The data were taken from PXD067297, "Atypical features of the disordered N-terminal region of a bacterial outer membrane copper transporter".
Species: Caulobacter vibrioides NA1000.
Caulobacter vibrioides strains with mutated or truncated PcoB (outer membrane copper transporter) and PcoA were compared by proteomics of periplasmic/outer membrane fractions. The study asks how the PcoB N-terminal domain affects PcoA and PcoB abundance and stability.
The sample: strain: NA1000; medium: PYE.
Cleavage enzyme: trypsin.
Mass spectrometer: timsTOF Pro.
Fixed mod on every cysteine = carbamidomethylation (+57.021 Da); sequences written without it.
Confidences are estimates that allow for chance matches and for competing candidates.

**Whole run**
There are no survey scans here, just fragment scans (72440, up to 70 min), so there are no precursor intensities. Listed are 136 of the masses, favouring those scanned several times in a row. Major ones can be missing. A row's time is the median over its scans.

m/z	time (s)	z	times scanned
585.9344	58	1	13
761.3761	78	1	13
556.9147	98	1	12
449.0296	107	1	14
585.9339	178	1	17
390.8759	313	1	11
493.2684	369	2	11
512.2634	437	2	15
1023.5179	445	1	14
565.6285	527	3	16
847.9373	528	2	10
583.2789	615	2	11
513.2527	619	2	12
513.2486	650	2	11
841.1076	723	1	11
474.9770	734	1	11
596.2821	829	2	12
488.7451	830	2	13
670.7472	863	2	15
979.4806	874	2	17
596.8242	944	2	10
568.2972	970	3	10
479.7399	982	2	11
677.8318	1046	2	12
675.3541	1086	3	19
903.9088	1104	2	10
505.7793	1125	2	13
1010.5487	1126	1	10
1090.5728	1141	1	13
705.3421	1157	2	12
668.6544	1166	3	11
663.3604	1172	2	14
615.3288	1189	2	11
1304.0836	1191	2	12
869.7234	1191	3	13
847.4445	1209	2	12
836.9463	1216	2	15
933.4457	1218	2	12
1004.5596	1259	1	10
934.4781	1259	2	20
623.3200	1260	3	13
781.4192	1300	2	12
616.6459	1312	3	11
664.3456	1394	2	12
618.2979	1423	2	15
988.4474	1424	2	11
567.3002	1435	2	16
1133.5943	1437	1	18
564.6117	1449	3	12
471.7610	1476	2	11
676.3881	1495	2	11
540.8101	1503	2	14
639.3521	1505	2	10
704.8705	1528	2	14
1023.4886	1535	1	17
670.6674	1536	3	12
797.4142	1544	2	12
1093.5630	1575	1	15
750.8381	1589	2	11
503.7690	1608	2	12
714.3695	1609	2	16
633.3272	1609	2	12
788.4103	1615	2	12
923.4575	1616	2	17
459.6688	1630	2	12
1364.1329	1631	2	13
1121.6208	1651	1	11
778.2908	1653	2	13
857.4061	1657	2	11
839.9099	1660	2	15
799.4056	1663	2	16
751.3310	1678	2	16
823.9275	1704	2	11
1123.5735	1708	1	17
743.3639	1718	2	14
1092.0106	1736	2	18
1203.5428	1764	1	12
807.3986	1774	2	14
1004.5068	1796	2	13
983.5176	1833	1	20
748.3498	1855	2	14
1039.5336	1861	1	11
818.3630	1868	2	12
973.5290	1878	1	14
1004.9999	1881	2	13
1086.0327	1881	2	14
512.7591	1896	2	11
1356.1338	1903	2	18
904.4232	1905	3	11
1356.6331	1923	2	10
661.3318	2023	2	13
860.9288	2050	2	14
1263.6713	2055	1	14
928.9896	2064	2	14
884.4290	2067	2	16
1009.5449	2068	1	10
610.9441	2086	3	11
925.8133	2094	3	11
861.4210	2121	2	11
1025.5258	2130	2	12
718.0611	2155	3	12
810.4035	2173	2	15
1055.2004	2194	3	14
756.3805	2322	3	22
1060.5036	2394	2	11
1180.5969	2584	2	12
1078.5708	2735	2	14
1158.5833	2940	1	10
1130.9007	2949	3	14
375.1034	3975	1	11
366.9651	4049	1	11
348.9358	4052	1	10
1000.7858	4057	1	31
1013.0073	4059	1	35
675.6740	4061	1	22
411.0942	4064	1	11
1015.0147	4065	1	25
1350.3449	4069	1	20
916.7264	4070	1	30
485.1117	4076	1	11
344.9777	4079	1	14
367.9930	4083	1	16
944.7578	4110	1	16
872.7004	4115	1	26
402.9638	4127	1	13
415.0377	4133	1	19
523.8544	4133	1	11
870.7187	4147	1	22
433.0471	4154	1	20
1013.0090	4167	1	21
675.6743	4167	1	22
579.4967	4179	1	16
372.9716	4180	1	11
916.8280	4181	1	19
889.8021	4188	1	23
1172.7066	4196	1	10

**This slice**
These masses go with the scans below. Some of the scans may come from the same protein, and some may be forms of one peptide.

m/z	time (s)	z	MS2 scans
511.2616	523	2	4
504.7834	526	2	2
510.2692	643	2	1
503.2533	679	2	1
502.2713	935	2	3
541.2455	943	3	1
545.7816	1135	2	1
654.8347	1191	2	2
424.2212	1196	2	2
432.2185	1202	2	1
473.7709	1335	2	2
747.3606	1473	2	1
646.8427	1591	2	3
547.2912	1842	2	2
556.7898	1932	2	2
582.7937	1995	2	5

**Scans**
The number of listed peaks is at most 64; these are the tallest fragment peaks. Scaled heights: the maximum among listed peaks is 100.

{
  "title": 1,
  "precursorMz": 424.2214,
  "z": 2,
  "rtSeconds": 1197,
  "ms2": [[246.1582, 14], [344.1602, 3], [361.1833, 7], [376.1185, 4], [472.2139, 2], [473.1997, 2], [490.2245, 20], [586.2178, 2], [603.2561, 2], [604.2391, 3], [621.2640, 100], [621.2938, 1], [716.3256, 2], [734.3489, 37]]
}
Assignments: {"y2 +AR": 246.1582, "y3 +D": 361.1833, "y4 +E": 490.2245, "y5 +M": 621.2640, "y6 +L": 734.3489, "y3-NH3": 344.1602, "y4-H2O": 472.2139, "y4-NH3": 473.1997, "y5-H2O": 603.2561, "y5-NH3": 604.2391, "MED internal": 376.1185}
Peptide: LLMEDAR - 99%

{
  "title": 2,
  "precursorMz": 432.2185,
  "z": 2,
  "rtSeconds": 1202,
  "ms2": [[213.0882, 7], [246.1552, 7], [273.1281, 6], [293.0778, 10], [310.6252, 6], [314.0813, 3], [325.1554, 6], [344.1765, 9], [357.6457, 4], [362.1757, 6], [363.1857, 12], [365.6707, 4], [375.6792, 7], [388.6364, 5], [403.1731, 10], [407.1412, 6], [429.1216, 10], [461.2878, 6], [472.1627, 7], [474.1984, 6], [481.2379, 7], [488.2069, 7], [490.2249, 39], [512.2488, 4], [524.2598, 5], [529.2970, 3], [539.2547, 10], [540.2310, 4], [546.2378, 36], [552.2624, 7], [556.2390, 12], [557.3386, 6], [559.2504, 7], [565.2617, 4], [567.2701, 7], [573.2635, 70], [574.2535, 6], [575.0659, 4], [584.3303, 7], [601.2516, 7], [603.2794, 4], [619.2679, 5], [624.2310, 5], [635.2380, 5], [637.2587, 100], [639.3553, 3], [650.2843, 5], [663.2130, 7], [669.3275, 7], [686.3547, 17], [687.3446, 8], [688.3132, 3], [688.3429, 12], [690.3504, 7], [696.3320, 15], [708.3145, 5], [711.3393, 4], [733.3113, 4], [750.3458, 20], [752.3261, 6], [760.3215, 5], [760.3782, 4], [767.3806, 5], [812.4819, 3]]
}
Against scan 1, this peptide measures about 15.99 Da heavier. The peaks in common include scan 1's y2 and y4. Moved by the same mass: scan 1's y5 to 637.2587, y6 to 750.3458.
Assignments: {"y2 +AR": 246.1552, "y4 +ED": 490.2249, "y5 +M(+15.99)": 637.2587, "y6 +L": 750.3458, "y6 2+": 375.6792, "y5-CH4SO": 573.2635, "y5-NH3 2+": 310.6252, "y6-NH3": 733.3113}
Peptide: LLM(+15.99)EDAR - 90%

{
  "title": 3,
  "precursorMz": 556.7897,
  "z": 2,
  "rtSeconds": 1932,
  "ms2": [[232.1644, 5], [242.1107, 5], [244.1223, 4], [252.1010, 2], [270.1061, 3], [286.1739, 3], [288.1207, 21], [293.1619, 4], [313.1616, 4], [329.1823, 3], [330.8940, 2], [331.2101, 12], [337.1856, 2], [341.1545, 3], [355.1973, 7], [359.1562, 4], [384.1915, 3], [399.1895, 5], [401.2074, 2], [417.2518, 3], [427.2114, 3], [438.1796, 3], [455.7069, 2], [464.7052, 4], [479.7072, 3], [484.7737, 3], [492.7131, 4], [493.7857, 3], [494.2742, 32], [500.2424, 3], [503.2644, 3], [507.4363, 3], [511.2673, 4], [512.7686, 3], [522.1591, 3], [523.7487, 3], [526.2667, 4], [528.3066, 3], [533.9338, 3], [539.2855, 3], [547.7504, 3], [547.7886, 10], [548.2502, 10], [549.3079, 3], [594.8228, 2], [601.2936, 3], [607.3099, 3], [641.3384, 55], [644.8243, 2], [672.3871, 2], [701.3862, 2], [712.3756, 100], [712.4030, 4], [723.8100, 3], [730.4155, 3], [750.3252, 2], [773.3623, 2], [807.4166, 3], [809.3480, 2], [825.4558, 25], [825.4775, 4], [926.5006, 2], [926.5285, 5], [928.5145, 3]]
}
Assignments: {"y3 +GVR": 331.2101, "y4 +Y": 494.2742, "y5 +F": 641.3384, "y6 +A": 712.3756, "y7 +I": 825.4558, "y8 +T": 926.5006, "b3 +ADT": 288.1207, "b4 +I": 401.2074, "y9-NH3 2+": 512.7686, "b3-H2O": 270.1061, "b6-H2O": 601.2936, "prec-H2O 2+": 547.7886, "TIA internal": 286.1739}
Peptide: ADTIAFYGVR - 99%

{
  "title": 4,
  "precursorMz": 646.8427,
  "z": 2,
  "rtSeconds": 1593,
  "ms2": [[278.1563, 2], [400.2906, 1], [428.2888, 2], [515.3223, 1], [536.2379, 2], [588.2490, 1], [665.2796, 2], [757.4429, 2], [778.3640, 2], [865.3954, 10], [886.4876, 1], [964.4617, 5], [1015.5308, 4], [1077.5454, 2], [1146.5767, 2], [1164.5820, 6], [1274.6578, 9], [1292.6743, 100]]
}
Assignments: {"y2 +MK": 278.1563, "y4 +EE": 536.2379, "y5 +E": 665.2796, "y6 +L": 778.3640, "y7 +S": 865.3954, "y8 +V": 964.4617, "y9 +L": 1077.5454, "y10 +S": 1164.5820, "b4": 428.2888, "b5 +S": 515.3223, "b7 +LE": 757.4429, "b8 +E": 886.4876, "b9 +E": 1015.5308, "b10 +M": 1146.5767, "a4": 400.2906, "prec": 1292.6743}
Peptide: KSLVSLEEEMK - 50%; alternatively KSLVSIEEEMK - 50%
Mass alone cannot separate the I and L versions.

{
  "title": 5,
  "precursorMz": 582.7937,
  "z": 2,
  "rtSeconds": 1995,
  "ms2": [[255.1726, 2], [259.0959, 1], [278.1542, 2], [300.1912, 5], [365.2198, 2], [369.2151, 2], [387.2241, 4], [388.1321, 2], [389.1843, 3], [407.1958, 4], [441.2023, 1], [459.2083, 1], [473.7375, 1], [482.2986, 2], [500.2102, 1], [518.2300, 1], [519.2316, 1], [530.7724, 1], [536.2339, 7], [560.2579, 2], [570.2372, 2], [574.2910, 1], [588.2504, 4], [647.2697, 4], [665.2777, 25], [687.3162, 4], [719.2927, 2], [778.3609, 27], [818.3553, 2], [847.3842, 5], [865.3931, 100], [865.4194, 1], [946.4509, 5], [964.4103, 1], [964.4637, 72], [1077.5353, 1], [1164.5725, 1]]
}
Assignments: {"y2 +MK": 278.1542, "y3 +E": 407.1958, "y4 +E": 536.2339, "y5 +E": 665.2777, "y6 +L": 778.3609, "y7 +S": 865.3931, "y8 +V": 964.4637, "y9 +L": 1077.5353, "b3 +SLV": 300.1912, "b4 +S": 387.2241, "y3-H2O": 389.1843, "y4-H2O": 518.2300, "y5-H2O": 647.2697, "y7-H2O": 847.3842, "y8-H2O": 946.4509, "y8-H2O 2+": 473.7375, "y9-NH3 2+": 530.7724, "b4-H2O": 369.2151, "b5-H2O": 482.2986, "prec": 1164.5725, "EEE internal": 388.1321, "SLEE internal": 459.2083}
Peptide: SLVSLEEEMK - 50%; alternatively SLVSIEEEMK - 50%
Mass alone cannot separate the I and L versions.

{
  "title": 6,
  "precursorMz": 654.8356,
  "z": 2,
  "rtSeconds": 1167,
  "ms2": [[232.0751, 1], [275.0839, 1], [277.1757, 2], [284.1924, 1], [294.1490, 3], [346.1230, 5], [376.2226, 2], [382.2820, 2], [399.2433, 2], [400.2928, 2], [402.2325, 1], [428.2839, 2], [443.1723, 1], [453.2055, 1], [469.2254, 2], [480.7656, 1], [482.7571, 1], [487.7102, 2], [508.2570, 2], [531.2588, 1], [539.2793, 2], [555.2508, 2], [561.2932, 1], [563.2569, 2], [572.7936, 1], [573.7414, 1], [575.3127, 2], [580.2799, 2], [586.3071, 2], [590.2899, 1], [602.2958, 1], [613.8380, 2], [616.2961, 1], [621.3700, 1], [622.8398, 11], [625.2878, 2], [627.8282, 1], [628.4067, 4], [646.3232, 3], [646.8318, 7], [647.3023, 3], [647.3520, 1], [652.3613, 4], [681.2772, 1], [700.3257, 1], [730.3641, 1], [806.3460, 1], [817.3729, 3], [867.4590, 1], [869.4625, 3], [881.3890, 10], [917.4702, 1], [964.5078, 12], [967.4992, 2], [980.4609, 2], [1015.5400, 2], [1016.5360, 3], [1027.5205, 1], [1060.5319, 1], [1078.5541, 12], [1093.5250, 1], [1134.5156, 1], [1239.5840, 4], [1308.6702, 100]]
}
Assignments: {"y2 +M(+15.99)K": 294.1490, "y5 +EEE": 681.2772, "y7 +SL": 881.3890, "y8 +V": 980.4609, "y9 +L": 1093.5250, "b4": 428.2839, "b6 +SL": 628.4067, "b9 +EEE": 1015.5400, "y6-CH4SO": 730.3641, "b8-NH3": 869.4625, "a4": 400.2928, "prec-CH4SO 2+": 622.8398, "prec-NH3 2+": 646.3232, "prec": 1308.6702, "b9 isotope": 1016.5360}
Peptide: KSLVSLEEEM(+15.99)K - 45%; alternatively KSLVSIEEEM(+15.99)K - 45%
Mass alone cannot separate the I and L versions.
Looks chimeric with: ACNPTNLYGATK/2 at m/z 655.31, with b2 232.0751, y4 376.2226, b4 443.1723, y5 539.2793, y8 867.4590, y9 964.5078, y10 1078.5541

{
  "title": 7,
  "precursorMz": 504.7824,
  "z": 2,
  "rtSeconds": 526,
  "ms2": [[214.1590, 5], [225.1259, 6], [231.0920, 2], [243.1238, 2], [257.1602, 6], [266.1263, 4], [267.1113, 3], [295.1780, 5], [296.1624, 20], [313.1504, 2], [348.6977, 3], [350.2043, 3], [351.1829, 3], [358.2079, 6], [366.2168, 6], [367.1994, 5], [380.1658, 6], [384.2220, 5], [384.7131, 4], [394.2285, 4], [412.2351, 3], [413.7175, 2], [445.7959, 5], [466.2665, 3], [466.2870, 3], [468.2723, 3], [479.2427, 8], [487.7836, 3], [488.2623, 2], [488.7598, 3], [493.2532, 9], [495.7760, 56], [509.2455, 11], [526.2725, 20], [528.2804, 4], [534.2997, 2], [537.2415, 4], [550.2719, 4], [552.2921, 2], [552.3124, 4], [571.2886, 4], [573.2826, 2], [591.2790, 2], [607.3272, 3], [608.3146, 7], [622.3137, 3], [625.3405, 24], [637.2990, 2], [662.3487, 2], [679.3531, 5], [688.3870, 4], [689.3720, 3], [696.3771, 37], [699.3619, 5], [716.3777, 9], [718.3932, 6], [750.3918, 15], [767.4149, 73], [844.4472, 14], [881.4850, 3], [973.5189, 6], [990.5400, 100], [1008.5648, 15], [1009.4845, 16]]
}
Assignments: {"y4": 526.2725, "y5 +V": 625.3405, "y6 +A": 696.3771, "y7 +A": 767.4149, "b4": 384.2220, "y2-H2O": 257.1602, "y4-NH3": 509.2455, "y5-NH3": 608.3146, "y6-NH3": 679.3531, "y7-NH3": 750.3918, "b2-NH3": 225.1259, "b3-H2O": 295.1780, "b3-NH3": 296.1624, "b4-H2O": 366.2168, "b4-NH3": 367.1994, "b5-NH3": 466.2665, "b7-H2O": 716.3777, "b8-H2O": 844.4472, "prec-H2O 2+": 495.7760, "HQ internal": 266.1263, "NHQ internal": 380.1658}
Peptide: QLAAVNHQK - 99%

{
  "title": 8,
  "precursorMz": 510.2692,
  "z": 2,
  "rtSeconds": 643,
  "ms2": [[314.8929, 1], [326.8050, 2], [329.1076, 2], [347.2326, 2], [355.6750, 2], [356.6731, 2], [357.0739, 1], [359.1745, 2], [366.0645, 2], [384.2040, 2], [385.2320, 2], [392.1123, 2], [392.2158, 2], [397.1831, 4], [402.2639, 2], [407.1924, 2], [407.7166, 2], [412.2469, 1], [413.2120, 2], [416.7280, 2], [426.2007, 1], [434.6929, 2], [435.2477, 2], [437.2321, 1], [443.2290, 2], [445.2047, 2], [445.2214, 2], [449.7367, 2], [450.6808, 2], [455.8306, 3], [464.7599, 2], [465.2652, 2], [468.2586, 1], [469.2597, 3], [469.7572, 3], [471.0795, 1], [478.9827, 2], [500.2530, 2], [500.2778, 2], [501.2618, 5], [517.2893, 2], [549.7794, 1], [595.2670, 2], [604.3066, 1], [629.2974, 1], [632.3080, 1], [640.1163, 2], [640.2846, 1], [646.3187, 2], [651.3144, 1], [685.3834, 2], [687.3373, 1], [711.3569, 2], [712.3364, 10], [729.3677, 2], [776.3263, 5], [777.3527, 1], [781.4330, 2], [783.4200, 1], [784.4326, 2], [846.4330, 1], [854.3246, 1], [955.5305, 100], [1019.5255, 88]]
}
Assignments: {"y3 +ARR": 402.2639, "y4 +D": 517.2893, "y5 +E": 646.3187, "y6 2+ +M(+15.99)": 397.1831, "y3-NH3": 385.2320, "y4-NH3": 500.2530, "y5-NH3": 629.2974, "y6-CH4SO": 729.3677, "y6-NH3": 776.3263, "y7-NH3 2+": 445.2214, "prec-H2O 2+": 501.2618, "prec": 1019.5255}
Peptide: LLM(+15.99)EDARR - 90%

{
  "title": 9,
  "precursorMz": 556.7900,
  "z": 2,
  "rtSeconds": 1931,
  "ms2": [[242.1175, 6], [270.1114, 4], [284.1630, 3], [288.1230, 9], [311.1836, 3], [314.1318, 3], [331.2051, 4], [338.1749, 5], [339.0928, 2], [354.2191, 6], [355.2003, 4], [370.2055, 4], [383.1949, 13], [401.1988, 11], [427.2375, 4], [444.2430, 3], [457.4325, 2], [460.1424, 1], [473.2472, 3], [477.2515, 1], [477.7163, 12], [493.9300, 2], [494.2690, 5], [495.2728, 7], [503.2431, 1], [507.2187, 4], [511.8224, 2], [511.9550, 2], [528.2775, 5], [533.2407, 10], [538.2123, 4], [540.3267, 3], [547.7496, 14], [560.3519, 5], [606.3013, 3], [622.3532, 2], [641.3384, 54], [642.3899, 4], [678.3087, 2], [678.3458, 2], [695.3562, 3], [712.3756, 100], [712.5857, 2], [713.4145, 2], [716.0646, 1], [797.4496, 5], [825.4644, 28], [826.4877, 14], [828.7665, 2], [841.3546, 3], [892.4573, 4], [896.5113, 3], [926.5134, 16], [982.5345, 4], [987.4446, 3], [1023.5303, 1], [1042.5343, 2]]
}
Same precursor as scan 3 and at about the same time. The peaks in common include scan 3's b3, b4, y3, y4, y5, y6, y7 and y8.
Assignments: {"y3 +GVR": 331.2051, "y4 +Y": 494.2690, "y5 +F": 641.3384, "y6 +A": 712.3756, "y7 +I": 825.4644, "y8 +T": 926.5134, "b3 +ADT": 288.1230, "b4 +I": 401.1988, "y4-NH3": 477.2515, "y6-NH3": 695.3562, "y9-H2O": 1023.5303, "b3-H2O": 270.1114, "b4-H2O": 383.1949}
Peptide: ADTIAFYGVR - 99%

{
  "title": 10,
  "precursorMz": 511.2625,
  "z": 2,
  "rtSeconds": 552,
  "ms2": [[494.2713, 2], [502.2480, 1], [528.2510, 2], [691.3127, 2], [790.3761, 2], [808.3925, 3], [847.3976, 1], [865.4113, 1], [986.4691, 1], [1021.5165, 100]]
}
Assignments: {"y4": 494.2713, "y7 +ANE": 808.3925, "b5": 528.2510, "b6 +Y": 691.3127, "b7 +V": 790.3761, "b8 +G": 847.3976, "prec": 1021.5165}
Peptide: GRANEYVGR - 90%

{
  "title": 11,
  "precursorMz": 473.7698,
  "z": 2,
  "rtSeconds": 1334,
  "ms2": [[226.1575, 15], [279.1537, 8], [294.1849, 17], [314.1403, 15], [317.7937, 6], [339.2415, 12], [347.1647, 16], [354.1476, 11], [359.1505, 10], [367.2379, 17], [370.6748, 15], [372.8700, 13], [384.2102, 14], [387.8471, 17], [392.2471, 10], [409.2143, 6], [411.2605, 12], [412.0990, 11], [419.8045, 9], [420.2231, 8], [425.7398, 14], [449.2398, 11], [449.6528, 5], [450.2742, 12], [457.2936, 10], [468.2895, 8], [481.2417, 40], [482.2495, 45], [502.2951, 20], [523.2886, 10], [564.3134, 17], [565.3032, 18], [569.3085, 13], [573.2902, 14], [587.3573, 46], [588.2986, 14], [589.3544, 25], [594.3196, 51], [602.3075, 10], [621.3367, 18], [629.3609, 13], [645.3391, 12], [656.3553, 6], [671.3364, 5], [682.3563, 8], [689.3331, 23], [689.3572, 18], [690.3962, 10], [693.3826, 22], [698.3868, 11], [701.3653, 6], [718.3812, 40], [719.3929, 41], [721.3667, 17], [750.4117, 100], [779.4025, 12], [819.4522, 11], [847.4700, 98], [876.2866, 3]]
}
Assignments: {"y5": 481.2417, "y6 +L": 594.3196, "y7 +V": 693.3826, "y8 +G": 750.4117, "y9 +P": 847.4700, "b6": 629.3609, "a3": 226.1575}
Peptide: VPGVLYGGGK - 99%

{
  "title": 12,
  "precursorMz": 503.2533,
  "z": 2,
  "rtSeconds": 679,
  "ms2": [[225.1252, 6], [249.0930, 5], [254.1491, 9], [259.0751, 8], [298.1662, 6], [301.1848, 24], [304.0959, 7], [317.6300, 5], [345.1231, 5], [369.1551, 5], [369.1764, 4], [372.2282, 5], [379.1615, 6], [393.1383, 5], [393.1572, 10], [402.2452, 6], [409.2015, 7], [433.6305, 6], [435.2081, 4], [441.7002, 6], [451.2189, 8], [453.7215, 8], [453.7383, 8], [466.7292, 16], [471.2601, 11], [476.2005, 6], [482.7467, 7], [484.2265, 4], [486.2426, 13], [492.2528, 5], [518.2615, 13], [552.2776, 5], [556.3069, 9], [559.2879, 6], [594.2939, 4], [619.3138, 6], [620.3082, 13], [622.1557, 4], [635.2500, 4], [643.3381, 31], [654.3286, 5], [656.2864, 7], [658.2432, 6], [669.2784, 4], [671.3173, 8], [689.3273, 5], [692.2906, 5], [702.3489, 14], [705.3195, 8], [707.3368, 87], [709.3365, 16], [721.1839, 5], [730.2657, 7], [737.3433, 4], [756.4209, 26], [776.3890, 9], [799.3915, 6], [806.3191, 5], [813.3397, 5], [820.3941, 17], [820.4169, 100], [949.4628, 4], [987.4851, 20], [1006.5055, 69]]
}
Assignments: {"y3 +PGK": 301.1848, "y4 +A": 372.2282, "y6 +TM(+15.99)": 620.3082, "y7 +S": 707.3368, "y8 +L": 820.4169, "b7": 705.3195, "y6-CH4SO": 556.3069, "y7-CH4SO": 643.3381, "y7-H2O": 689.3273, "y8-CH4SO": 756.4209, "b4-NH3": 369.1764}
Peptide: GQLSTM(+15.99)APGK - 99%

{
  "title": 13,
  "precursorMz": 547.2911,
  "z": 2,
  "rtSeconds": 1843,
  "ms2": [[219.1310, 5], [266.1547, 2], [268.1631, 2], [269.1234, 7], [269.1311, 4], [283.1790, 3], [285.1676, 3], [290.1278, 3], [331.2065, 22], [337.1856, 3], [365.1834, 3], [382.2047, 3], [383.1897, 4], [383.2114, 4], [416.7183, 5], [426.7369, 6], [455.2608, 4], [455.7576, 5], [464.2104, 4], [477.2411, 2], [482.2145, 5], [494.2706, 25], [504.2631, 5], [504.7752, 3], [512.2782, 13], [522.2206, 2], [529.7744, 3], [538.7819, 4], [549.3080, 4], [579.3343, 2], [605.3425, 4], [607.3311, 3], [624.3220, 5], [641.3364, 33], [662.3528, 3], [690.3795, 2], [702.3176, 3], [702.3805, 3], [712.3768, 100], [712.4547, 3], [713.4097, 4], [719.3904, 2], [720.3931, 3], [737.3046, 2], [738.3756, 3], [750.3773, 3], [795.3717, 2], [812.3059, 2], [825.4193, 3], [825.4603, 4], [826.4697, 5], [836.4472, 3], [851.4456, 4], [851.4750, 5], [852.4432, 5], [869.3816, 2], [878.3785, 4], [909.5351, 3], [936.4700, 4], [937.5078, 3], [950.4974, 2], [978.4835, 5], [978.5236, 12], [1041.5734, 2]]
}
Assignments: {"y3 +GVR": 331.2065, "y4 +Y": 494.2706, "y5 +F": 641.3364, "y6 +A": 712.3768, "y7 +I": 825.4603, "b3 +ANT(-18.01)": 269.1234, "b4 +I": 382.2047, "y4-NH3": 477.2411, "y5-NH3": 624.3220, "b4-NH3": 365.1834, "prec-NH3 2+": 538.7819, "T(-18.01)IA internal": 268.1631}
Peptide: ANT(-18.01)IAFYGVR - 85%

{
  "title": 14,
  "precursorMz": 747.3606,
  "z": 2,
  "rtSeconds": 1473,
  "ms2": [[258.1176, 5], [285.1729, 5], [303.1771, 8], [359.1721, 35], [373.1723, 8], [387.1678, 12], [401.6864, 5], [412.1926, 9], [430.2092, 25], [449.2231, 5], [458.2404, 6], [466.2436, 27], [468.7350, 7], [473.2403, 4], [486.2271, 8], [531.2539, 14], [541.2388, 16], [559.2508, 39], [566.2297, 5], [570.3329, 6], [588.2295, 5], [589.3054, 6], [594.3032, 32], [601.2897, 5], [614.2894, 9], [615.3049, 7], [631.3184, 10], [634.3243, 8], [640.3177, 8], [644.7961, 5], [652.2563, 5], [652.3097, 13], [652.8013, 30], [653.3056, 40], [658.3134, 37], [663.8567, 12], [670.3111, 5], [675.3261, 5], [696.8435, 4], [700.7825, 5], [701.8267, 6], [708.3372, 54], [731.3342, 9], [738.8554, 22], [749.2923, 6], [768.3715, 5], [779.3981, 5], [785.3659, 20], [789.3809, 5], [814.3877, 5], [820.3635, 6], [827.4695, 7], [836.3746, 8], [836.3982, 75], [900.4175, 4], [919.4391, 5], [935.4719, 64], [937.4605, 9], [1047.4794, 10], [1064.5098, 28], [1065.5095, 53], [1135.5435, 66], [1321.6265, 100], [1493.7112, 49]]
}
Assignments: {"y2 +QR": 303.1771, "y3 +Y": 466.2436, "y4 +Q": 594.3032, "y5 +N": 708.3372, "y6 +Q": 836.3982, "y7 +V": 935.4719, "y8 +E": 1064.5098, "y9 +A": 1135.5435, "y10 +W": 1321.6265, "y11 2+ +A": 696.8435, "b3 +TAW": 359.1721, "b4 +A": 430.2092, "b5 +E": 559.2508, "b6 +V": 658.3134, "b8 +QN": 900.4175, "y3-NH3": 449.2231, "y8-NH3": 1047.4794, "y10-H2O 2+": 652.3097, "y10-NH3 2+": 652.8013, "b4-H2O": 412.1926, "b5-H2O": 541.2388, "b6-H2O": 640.3177, "b7-H2O": 768.3715, "a5": 531.2539, "prec-NH3 2+": 738.8554, "prec": 1493.7112, "WAE internal": 387.1678, "y10-NH3 2+ isotope": 653.3056}
Peptide: TAWAEVQNQYQR - 99%

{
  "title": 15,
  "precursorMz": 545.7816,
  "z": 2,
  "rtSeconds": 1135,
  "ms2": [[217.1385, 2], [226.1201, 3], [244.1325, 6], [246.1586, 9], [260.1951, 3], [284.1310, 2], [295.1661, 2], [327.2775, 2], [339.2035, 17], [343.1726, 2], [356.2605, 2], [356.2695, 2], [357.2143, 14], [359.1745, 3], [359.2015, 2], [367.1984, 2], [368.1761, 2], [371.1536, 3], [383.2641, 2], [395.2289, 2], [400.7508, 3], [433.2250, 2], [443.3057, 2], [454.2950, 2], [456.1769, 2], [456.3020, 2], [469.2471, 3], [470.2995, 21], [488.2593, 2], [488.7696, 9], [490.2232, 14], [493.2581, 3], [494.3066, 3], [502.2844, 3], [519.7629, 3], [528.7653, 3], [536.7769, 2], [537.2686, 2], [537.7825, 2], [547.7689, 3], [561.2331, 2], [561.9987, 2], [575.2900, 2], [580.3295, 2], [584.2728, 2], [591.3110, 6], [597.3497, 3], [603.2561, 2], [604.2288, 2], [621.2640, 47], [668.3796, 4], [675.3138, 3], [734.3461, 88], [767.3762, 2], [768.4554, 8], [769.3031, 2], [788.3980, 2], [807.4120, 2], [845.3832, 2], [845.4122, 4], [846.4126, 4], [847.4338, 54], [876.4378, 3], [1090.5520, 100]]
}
Relative to scan 1, the neutral mass is about 243.12 Da heavier. The peaks in common include scan 1's y2, y4, y5 and y6.
Assignments: {"y2 +AR": 246.1586, "y4 +ED": 490.2232, "y5 +M": 621.2640, "y6 +L": 734.3461, "y7 +L": 847.4338, "y8 2+ +K": 488.2593, "b2 +DK": 244.1325, "b3 +L": 357.2143, "b4 +L": 470.2995, "b7 +MED": 845.4122, "y3-H2O": 343.1726, "y5-H2O": 603.2561, "y5-NH3": 604.2288, "b2-H2O": 226.1201, "b3-H2O": 339.2035, "prec-H2O 2+": 536.7769, "prec-NH3 2+": 537.2686, "prec": 1090.5520, "b7 isotope": 846.4126}
Peptide: DKLLMEDAR - 99%

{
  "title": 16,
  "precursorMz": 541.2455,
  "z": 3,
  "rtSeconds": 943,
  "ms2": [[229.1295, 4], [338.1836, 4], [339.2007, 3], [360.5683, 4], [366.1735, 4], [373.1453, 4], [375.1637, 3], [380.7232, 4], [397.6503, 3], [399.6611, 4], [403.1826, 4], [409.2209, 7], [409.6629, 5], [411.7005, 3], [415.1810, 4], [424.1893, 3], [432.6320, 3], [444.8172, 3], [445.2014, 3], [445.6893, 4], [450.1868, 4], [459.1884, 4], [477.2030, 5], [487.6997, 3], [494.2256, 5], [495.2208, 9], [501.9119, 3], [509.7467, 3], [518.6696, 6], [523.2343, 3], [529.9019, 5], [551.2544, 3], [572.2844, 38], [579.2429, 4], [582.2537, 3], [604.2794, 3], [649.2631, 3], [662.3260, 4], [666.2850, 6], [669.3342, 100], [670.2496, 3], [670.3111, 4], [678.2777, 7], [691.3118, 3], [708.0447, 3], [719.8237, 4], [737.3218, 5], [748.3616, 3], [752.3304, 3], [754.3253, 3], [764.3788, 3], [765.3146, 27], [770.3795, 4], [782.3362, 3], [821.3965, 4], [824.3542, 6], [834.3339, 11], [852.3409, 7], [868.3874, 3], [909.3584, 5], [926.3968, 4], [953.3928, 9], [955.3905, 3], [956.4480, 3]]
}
Assignments: {"y3 +YAR": 409.2209, "y4 +Y": 572.2844, "y5 +P": 669.3342, "y6 +T": 770.3795, "b6": 678.2777, "b7 +S": 765.3146, "b8 +S": 852.3409, "b9 +T": 953.3928, "b9 2+": 477.2030, "y2-NH3": 229.1295, "b8-H2O": 834.3339, "a7": 737.3218, "a8": 824.3542, "PYY internal": 424.1893, "PYYA internal": 495.2208}
Peptide: ADYRN(+0.98)GSSTPYYAR - 85%

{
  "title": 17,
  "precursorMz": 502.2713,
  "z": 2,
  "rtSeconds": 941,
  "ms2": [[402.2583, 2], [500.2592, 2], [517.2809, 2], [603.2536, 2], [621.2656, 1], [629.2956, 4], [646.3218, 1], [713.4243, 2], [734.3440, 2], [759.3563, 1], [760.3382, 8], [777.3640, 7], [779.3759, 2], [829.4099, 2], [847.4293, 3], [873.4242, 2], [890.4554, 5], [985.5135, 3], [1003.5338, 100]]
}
Against scan 8, this peptide measures about 16.00 Da lighter. The peaks in common include scan 8's y3, y4 and y5.
Assignments: {"y3 +ARR": 402.2583, "y4 +D": 517.2809, "y5 +E": 646.3218, "y6 +M": 777.3640, "y7 +L": 890.4554, "b7": 829.4099, "y4-NH3": 500.2592, "y5-NH3": 629.2956, "y6-H2O": 759.3563, "y6-NH3": 760.3382, "y7-NH3": 873.4242, "prec": 1003.5338}
Peptide: LLMEDARR - 99%

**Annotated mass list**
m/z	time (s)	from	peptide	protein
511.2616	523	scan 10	GRANEYVGR	rsaFa
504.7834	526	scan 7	QLAAVNHQK	gcvPA
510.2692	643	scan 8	LLM(+15.99)EDARR	rsaFa
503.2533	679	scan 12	GQLSTM(+15.99)APGK	Methyl-accepting chemotaxis protein (A0A0H3C4X3)
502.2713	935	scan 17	LLMEDARR	rsaFa
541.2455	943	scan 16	ADYRN(+0.98)GSSTPYYAR	rsaFa
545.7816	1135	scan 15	DKLLMEDAR	rsaFa
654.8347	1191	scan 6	KSLVSLEEEM(+15.99)K (I or L uncertain)	rsaFa
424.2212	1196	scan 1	LLMEDAR	rsaFa
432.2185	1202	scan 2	LLM(+15.99)EDAR	rsaFa
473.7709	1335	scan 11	VPGVLYGGGK	rplY
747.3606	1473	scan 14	TAWAEVQNQYQR	LemA protein (A0A0H3CDF3)
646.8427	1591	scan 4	KSLVSLEEEMK (I or L uncertain)	rsaFa
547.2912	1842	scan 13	ANT(-18.01)IAFYGVR	rsaFa
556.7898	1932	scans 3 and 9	ADTIAFYGVR	rsaFa (or a close relative)
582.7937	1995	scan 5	SLVSLEEEMK (I or L uncertain)	rsaFa

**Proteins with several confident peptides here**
- Scans 1, 2, 3, 4, 5, 6, 8, 9, 10, 13, 15, 16 and 17: 9 peptides of Type I secretion outer membrane protein RsaFa (rsaFa, A0A0H3C731). These scans cover residues 284-297, 335-344, 362-382 and 412-420 of its 527 residues. 1 of the peptides could also come from a close relative.